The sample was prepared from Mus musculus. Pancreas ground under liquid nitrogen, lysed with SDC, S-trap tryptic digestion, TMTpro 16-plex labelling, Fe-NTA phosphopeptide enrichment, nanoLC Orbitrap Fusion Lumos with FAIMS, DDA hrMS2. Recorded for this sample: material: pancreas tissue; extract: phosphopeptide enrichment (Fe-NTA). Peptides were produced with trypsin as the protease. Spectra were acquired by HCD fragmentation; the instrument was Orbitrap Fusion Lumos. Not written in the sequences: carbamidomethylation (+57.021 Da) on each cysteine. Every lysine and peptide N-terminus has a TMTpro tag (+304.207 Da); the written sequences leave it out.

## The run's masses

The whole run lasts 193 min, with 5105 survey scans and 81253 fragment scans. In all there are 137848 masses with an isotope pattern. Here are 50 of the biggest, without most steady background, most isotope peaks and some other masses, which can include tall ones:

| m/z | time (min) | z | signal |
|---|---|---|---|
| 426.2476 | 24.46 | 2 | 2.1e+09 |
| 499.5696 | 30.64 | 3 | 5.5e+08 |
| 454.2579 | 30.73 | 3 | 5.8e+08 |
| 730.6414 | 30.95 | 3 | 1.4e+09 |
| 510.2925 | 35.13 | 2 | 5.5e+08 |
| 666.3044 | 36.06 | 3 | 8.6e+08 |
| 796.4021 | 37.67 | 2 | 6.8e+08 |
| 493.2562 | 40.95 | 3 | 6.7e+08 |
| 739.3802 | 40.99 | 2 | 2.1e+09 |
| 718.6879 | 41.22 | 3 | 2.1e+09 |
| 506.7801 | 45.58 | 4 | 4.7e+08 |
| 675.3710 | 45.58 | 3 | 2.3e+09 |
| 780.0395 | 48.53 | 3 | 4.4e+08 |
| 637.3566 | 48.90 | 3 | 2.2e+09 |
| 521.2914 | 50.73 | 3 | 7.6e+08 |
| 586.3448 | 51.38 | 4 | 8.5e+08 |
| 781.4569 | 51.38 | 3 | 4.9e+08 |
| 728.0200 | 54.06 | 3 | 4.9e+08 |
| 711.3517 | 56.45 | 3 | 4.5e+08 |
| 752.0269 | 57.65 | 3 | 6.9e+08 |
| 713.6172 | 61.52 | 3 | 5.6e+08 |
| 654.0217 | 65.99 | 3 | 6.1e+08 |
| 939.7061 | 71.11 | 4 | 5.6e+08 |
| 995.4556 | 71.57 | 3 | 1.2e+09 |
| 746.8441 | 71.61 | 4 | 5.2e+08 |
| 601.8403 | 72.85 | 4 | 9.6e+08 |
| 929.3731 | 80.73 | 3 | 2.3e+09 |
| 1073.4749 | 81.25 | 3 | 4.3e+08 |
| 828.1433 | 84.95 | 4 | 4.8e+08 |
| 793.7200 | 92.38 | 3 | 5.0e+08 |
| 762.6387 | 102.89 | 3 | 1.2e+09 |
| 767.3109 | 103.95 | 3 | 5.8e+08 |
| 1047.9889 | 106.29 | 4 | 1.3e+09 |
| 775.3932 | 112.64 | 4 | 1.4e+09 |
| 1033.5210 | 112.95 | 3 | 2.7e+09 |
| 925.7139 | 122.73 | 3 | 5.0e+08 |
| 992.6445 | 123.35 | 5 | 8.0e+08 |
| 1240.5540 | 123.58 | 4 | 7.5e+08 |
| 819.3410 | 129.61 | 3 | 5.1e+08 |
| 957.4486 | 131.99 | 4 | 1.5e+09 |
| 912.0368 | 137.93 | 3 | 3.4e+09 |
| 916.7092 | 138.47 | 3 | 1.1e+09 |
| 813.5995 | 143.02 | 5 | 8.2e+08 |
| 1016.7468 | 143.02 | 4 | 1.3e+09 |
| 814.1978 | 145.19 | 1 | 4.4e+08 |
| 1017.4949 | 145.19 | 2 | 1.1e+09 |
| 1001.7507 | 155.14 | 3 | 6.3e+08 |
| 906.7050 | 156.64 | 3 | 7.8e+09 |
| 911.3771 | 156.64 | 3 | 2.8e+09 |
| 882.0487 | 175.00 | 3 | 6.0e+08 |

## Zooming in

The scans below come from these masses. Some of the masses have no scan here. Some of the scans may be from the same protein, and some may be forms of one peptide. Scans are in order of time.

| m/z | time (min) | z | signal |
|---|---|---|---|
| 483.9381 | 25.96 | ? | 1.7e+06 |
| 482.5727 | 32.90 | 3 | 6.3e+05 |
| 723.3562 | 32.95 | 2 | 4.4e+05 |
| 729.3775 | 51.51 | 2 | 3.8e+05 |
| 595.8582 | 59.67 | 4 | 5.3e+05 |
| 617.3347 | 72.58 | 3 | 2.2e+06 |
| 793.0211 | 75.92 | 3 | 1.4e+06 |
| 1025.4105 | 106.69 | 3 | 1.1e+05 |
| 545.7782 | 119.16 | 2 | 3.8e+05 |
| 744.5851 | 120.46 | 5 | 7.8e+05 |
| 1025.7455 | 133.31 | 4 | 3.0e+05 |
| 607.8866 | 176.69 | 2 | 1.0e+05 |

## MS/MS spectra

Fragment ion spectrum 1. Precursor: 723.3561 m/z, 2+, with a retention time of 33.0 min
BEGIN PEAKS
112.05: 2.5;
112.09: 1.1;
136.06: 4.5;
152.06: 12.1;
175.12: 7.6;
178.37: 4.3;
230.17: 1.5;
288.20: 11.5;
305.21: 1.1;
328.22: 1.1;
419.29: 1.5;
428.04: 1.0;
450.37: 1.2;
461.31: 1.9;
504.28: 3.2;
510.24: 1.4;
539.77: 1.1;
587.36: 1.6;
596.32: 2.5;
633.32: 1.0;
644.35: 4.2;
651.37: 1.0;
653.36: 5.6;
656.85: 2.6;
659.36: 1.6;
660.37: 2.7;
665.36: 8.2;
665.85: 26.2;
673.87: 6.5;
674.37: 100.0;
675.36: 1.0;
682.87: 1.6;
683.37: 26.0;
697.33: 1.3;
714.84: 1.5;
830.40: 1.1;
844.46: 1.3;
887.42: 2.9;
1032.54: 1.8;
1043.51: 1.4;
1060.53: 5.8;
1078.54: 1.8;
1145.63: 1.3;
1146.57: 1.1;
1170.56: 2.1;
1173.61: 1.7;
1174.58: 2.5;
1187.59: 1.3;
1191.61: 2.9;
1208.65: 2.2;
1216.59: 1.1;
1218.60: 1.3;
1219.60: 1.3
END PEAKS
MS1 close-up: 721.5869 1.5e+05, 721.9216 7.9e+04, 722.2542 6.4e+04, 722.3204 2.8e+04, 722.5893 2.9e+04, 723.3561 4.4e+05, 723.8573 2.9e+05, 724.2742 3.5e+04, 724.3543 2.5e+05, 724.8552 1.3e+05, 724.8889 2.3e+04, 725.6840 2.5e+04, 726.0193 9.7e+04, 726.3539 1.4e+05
Peak assignments: 112.09: R-17 immonium | 175.12: y1 | 288.20: y2 | 305.21: whole tag | 461.31: b1 | 504.28: y4 | 587.36: b3-98 | 633.32: y5 | 674.37: p-98^2 | 714.84: p-17^2 | 830.40: y7-98 | 844.46: b5-98 | 887.42: y8-98 | 1060.53: b7-98 | 1173.61: b8-98
Top candidate: RGS(ph)QESELR [99%]
Protein: Isoform 2 of Calcium/calmodulin-dependent protein kinase type 1D (Camk1d, Q8BW96-2) (or a close relative)

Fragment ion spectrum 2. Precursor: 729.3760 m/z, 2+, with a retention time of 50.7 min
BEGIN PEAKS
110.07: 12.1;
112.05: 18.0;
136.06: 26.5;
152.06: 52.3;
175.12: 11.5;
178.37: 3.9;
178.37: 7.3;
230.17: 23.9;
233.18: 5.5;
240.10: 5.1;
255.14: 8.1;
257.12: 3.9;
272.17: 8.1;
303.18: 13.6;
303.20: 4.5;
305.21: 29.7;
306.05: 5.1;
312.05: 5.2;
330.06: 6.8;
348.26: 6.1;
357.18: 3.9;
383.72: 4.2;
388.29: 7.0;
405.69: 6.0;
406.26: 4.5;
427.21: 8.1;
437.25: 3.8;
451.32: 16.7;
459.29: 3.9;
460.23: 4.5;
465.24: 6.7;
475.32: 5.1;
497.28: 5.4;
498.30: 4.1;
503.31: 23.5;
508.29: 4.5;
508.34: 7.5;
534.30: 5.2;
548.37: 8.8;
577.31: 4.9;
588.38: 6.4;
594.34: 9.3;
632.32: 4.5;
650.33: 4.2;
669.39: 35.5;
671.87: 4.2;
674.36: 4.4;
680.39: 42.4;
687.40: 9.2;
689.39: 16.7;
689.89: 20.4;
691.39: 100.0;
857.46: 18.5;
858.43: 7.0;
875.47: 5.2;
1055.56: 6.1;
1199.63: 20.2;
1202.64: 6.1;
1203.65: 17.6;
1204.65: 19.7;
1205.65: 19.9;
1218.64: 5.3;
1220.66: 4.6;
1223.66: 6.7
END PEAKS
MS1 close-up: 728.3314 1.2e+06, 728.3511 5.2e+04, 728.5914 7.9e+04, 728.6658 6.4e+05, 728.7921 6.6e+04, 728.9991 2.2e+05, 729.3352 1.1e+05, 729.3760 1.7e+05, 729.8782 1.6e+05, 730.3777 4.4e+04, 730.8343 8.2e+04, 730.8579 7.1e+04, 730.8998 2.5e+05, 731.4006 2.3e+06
Peak assignments: 175.12: y1 | 303.18: y2 | 305.21: whole tag | 406.26: b1 | 497.28: y4 | 577.31: y5-17 | 594.34: y5 | 669.39: b4-98 | 674.36: y6-17 | 680.39: p-98^2 | 691.39: y6
Top candidate: TS(ph)PPPPPPQR [95%]
Protein: Dedicator of cytokinesis protein 1 (Dock1, Q8BUR4)

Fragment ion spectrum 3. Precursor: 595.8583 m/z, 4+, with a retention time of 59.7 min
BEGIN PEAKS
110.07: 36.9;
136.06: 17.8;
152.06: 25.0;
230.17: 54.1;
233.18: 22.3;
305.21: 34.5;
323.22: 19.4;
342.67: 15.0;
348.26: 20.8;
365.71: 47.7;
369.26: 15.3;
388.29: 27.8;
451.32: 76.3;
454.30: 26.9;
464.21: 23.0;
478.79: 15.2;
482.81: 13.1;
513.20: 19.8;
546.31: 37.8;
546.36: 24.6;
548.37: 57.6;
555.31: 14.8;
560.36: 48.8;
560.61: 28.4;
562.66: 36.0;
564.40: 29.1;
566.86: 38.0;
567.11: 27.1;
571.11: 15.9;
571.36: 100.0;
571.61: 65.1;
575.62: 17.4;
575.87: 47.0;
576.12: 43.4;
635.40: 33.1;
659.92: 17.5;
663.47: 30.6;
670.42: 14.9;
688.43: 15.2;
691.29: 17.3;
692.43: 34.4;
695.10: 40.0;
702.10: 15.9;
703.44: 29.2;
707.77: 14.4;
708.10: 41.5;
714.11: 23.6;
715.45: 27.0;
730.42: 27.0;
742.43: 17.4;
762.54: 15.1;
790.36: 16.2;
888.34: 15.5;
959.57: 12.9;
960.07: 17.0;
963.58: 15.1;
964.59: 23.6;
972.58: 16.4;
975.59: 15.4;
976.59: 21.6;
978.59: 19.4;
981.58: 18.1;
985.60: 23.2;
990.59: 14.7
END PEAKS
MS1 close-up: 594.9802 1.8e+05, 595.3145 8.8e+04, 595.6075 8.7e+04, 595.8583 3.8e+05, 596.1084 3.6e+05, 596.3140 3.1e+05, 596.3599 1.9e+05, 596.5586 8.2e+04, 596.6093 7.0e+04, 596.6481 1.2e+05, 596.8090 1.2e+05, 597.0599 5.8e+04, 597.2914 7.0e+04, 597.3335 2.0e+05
Peak assignments: 305.21: whole tag | 369.26: b1^2 | 451.32: y1 | 454.30: b3-98^2 | 482.81: b4-98^2 | 571.36: p-98^4 | 571.61: p-98^4+i | 635.40: y3 | 659.92: y7^2 | 688.43: y8^2 | 692.43: y4
Top candidate: KTS(ph)GPPKGPSK [85%]; else KT(ph)SGPPKGPSK [15%]
These differ only in where the modification sits.
Protein: Cysteine-rich protein 2 (Crip2, Q9DCT8)

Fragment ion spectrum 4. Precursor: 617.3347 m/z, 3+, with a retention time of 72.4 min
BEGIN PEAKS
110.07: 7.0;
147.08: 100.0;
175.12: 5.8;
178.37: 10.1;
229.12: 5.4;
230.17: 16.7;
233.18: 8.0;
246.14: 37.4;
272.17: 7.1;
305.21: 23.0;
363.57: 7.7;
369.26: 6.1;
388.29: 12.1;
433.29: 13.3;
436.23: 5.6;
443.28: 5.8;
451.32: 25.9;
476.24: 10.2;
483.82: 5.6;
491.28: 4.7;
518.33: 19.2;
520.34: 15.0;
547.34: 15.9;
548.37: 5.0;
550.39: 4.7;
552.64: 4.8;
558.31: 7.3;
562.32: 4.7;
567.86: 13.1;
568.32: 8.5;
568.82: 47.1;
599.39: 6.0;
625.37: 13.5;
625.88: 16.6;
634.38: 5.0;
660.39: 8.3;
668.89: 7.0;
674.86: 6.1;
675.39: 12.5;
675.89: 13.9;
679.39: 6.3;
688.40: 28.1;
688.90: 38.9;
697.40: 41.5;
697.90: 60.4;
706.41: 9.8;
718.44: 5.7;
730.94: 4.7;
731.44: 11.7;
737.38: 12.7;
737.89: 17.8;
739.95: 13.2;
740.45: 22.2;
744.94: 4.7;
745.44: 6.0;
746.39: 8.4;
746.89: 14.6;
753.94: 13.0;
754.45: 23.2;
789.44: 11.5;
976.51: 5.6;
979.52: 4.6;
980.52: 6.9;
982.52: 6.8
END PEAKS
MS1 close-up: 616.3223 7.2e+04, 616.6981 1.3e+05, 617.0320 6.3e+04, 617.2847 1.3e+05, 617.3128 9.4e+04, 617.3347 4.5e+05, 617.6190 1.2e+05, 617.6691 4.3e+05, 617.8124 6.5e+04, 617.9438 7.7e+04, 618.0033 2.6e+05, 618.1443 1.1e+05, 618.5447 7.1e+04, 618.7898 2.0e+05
Peak assignments: 147.08: y1 | 229.12: y2-17 | 246.14: y2 | 305.21: whole tag | 369.26: b1^2 | 433.29: b2^2 | 483.82: b3^2 | 518.33: b4-98^2 | 558.31: b4-18^2 | 567.86: b5-98^2 | 625.37: b6-98^2 | 625.88: b6-98^2+i | 668.89: b7-98^2 | 697.40: b8-98^2 | 697.90: b8-98^2+i | 737.38: b8-18^2 | 737.89: b8-18^2+i | 746.39: b8^2 | 746.89: b8^2+i | 753.94: b9-98^2 | 754.45: b9-98^2+i
Top candidate: KQTS(ph)VDSGIVQ [95%]
Protein: Dedicator of cytokinesis protein 1 (Dock1, Q8BUR4)

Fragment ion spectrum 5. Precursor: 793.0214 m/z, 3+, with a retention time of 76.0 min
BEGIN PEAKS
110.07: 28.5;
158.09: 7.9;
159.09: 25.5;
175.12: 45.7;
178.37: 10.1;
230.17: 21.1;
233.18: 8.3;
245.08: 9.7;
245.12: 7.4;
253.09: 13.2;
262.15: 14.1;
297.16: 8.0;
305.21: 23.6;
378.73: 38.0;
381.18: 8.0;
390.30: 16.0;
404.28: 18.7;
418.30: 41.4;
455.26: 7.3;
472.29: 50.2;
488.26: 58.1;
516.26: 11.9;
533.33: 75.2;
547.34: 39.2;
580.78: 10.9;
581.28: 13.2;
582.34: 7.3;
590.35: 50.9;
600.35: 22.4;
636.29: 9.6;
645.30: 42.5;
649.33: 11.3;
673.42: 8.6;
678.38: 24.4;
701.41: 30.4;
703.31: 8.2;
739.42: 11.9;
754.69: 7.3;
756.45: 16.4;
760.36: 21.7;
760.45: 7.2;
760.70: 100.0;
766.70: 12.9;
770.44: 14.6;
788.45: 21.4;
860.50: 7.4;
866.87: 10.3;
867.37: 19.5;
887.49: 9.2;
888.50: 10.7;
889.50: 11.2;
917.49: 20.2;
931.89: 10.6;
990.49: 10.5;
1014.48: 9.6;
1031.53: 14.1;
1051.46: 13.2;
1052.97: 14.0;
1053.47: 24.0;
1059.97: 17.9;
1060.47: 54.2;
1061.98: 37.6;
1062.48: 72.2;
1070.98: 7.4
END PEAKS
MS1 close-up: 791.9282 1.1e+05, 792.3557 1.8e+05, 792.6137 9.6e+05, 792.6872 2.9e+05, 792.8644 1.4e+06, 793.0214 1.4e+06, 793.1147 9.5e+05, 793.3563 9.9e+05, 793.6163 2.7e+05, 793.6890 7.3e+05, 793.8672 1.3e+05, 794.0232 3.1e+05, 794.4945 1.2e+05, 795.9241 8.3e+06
Peak assignments: 158.09: y1-17 | 175.12: y1 | 245.12: y2-17 | 262.15: y2 | 305.21: whole tag | 378.73: y6^2 | 390.30: a1 | 418.30: b1 | 455.26: y4-17 | 472.29: y4 | 516.26: y8^2 | 547.34: b2 | 580.78: y9^2 | 581.28: y9^2+i | 582.34: y5-18 | 600.35: y5 | 636.29: y10-18^2 | 645.30: y10^2 | 678.38: b3 | 739.42: y6-17 | 756.45: y6 | 760.36: p-98^3 | 866.87: y14-98^2 | 867.37: y14-98^2+i | 990.49: b6-98 | 1014.48: y8-17
Top candidate: LEMQS(ph)DEECDRQPLSR [99%]
Protein: Zinc finger protein Helios (Ikzf2, P81183)

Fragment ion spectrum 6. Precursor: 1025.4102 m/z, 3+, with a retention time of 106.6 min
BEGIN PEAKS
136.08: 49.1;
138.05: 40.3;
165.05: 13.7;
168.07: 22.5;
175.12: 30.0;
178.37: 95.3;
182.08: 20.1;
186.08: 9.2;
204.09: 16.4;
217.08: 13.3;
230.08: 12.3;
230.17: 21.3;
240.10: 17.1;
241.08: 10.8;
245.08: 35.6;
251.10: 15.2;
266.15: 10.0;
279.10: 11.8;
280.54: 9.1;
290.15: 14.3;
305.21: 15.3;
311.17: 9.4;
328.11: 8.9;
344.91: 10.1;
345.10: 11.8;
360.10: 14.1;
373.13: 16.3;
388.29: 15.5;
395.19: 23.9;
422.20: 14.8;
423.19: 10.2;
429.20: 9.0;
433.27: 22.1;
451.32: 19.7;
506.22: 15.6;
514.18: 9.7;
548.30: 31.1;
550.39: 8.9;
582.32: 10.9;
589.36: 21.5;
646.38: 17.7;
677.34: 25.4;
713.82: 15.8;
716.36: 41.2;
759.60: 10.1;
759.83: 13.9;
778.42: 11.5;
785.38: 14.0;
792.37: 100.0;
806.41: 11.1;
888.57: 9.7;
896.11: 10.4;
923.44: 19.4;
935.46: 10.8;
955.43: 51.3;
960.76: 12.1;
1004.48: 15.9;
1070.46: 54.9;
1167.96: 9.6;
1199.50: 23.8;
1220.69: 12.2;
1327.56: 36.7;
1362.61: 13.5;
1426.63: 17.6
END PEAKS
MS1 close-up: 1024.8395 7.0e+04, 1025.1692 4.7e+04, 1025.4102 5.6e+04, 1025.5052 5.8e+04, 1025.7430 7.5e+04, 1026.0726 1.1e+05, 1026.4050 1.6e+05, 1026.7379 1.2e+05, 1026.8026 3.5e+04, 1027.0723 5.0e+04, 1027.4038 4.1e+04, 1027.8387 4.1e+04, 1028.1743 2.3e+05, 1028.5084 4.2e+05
Peak assignments: 136.08: Y immonium | 175.12: y1 | 290.15: y2 | 305.21: whole tag | 506.22: y4 | 514.18: PDADD internal | 589.36: b3 | 646.38: b4 | 716.36: y6 | 778.42: a5 | 785.38: y7-98 | 806.41: b5 | 935.46: b6 | 1004.48: b7-98 | 1199.50: b8
Top candidate: GLNGCES(ph)PDADDYFEHS(ph)PLSEDR [90%]; else GLNGCESPDADDY(ph)FEHS(ph)PLSEDR [5%]
These differ only in where the modification sits.
Protein: Myocyte-specific enhancer factor 2A (Mef2a, Q60929)

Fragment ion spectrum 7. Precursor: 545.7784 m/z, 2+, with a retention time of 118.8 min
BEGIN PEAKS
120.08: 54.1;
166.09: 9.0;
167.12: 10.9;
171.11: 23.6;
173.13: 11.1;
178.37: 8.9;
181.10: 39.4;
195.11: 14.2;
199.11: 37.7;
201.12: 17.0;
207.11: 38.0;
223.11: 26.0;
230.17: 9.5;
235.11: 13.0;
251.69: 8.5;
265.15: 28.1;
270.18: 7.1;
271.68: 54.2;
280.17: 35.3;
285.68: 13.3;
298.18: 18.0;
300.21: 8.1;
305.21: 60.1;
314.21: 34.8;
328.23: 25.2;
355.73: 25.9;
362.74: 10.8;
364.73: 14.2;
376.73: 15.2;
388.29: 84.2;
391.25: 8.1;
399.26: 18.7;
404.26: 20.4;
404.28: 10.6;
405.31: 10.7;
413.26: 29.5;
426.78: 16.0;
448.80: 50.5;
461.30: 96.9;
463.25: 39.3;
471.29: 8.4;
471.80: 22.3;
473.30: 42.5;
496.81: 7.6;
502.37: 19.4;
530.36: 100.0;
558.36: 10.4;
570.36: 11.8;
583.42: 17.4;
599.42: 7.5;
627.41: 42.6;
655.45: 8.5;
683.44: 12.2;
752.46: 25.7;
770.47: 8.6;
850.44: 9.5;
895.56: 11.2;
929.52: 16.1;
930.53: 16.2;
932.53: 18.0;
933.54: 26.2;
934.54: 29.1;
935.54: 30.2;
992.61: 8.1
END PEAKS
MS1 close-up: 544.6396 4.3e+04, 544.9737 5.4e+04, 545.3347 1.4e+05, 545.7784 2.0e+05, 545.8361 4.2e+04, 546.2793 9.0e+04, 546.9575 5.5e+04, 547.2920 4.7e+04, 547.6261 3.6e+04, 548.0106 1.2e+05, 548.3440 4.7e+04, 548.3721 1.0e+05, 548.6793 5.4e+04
Peak assignments: nothing assigned
Top candidate: no reliable match

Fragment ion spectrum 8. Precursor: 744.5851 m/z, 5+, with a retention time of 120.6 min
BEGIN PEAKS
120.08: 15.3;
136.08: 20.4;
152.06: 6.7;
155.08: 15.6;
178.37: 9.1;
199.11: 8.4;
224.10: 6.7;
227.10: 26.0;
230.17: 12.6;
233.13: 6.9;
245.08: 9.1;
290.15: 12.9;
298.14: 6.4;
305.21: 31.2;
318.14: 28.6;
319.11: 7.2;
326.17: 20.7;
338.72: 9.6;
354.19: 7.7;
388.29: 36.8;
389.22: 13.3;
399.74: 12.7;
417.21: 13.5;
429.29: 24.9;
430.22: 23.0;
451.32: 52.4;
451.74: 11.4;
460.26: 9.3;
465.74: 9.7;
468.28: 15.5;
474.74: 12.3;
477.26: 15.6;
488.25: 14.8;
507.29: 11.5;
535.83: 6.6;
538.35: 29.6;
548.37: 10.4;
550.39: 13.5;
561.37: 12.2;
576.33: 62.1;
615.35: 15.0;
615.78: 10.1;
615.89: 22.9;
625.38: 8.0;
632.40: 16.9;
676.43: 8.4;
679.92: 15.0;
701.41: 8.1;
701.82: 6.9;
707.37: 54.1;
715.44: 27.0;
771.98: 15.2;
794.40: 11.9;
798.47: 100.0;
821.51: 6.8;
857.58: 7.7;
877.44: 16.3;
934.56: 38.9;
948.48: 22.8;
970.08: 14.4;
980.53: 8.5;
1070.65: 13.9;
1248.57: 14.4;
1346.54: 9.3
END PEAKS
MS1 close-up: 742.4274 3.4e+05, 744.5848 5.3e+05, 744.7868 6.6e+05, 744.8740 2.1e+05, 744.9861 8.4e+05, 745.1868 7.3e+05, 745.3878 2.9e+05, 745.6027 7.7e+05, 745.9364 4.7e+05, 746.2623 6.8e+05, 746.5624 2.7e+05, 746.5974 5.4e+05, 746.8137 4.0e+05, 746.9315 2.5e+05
Peak assignments: 136.08: Y immonium | 155.08: PG internal | 199.11: TP internal | 227.10: PE internal | 298.14: APE internal | 305.21: whole tag | 318.14: PGY internal | 319.11: CGT internal | 326.17: PEV internal | 399.74: y4^2 | 417.21: PGYV internal | 451.32: y1 | 477.26: b2 | 488.25: PGYVA internal | 538.35: y2 | 561.37: QK internal | 576.33: b3 | 615.89: y5^2 | 632.40: AQK internal | 679.92: y6^2 | 701.41: y3 | 707.37: b4 | 715.44: y7^2 | 771.98: y8^2 | 794.40: b5 | 798.47: y4 | 821.51: y9^2 | 877.44: b6-98 | 934.56: y11^2 | 948.48: b7-98 | 970.08: y12^2 | 1346.54: b10-18
Top candidate: GDVMST(ph)ACGTPGYVAPEVLAQKPYSK [90%]; else GDVMSTACGT(ph)PGYVAPEVLAQKPYSK [5%]
These differ only in where the modification sits.
Protein: Isoform 2 of Calcium/calmodulin-dependent protein kinase type 1D (Camk1d, Q8BW96-2) (or a close relative)

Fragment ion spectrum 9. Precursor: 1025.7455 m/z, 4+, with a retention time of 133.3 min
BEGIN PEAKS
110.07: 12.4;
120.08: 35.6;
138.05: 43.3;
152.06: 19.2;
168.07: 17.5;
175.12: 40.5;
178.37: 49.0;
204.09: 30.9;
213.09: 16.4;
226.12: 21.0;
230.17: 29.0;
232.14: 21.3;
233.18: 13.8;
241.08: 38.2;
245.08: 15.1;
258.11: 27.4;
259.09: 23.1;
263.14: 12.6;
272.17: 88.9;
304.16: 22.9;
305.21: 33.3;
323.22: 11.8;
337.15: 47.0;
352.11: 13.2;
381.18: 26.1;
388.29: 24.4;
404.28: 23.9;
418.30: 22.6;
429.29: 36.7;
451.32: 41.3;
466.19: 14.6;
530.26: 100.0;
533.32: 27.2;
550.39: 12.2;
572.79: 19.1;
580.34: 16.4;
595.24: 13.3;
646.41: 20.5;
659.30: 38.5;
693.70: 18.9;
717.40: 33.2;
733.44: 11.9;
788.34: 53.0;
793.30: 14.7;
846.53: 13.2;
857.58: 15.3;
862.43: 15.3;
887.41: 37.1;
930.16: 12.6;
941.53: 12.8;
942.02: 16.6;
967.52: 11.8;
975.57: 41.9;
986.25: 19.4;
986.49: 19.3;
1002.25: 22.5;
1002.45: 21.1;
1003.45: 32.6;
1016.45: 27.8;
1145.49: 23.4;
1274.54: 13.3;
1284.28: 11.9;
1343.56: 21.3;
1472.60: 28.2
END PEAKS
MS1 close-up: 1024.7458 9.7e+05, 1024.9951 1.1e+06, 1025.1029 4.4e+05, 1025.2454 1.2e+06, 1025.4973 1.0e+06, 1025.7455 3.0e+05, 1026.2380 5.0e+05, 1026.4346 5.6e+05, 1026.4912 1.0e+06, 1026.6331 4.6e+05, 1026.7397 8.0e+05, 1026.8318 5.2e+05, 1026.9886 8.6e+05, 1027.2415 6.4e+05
Peak assignments: 120.08: F immonium | 175.12: y1 | 305.21: whole tag | 418.30: b1 | 533.32: b2 | 717.40: y6 | 733.44: b4 | 846.53: b5 | 941.53: y8-17
Top candidate: LDSLLGQCMYFGLS(ph)FS(ph)RVGADFRGQLAPVFQR [35%]; else LDSLLGQCMY(ph)FGLS(ph)FSRVGADFRGQLAPVFQR [10%]; else LDSLLGQCMY(ph)FGLSFS(ph)RVGADFRGQLAPVFQR [10%]
These differ only in where the modification sits.
Protein: Conserved oligomeric Golgi complex subunit 8 (Cog8, Q9JJA2), if the peptide is right

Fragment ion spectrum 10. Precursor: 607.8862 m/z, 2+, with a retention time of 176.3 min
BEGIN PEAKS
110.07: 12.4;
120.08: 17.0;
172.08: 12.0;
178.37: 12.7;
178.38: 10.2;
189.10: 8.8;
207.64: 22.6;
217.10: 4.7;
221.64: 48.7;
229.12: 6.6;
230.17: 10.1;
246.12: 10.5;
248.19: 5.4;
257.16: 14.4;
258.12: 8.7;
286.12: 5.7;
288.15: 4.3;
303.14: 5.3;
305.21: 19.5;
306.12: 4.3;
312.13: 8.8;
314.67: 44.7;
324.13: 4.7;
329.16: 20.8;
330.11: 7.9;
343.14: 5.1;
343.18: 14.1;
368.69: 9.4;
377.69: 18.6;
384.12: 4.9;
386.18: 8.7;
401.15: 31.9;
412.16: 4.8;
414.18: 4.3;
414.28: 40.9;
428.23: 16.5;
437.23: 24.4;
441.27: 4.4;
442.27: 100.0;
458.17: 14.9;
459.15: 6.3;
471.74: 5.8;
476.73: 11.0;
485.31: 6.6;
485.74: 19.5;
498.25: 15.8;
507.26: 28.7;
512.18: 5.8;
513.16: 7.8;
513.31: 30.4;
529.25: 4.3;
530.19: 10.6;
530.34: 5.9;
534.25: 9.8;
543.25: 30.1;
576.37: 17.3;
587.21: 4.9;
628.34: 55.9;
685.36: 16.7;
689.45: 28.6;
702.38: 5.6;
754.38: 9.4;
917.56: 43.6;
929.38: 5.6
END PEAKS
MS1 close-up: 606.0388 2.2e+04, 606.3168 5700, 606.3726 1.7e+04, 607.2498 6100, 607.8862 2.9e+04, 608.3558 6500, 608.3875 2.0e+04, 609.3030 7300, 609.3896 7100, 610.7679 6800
Peak assignments: nothing assigned
Top candidate: no confident match

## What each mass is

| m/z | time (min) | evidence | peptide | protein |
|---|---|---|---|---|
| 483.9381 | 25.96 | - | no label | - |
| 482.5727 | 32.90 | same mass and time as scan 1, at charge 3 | RGS(ph)QESELR | Camk1d (or a close relative) |
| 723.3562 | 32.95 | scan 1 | RGS(ph)QESELR | Camk1d (or a close relative) |
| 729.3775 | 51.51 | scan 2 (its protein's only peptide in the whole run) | TS(ph)PPPPPPQR | Dock1 (rests on one peptide) |
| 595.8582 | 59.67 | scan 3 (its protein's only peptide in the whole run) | KTS(ph)GPPKGPSK (site uncertain) | Crip2 (rests on one peptide) |
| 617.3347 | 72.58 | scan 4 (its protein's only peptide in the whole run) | KQTS(ph)VDSGIVQ | Dock1 (rests on one peptide) |
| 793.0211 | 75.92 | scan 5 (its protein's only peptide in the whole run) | LEMQS(ph)DEECDRQPLSR | Ikzf2 (rests on one peptide) |
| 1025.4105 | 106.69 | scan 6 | GLNGCES(ph)PDADDYFEHS(ph)PLSEDR (site uncertain) | Mef2a |
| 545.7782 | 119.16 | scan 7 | no label | - |
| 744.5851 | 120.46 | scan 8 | GDVMST(ph)ACGTPGYVAPEVLAQKPYSK (site uncertain) | Camk1d (or a close relative) |
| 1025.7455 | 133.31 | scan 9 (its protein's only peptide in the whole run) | LDSLLGQCMYFGLS(ph)FS(ph)RVGADFRGQLAPVFQR (only a guess) | Cog8, if the peptide is right (rests on one peptide) |
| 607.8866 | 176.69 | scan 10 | no label | - |

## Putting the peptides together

- Scans 1 and 8: 2 peptides of Isoform 2 of Calcium/calmodulin-dependent protein kinase type 1D (Camk1d, Q8BW96-2). These scans cover residues 175-200 and 347-355 of its 362 residues. Each could also come from a close relative.
- Scans 2 and 4: 2 peptides of Dedicator of cytokinesis protein 1 (Dock1, Q8BUR4). These scans cover residues 1825-1834 and 1855-1865 of its 1865 residues.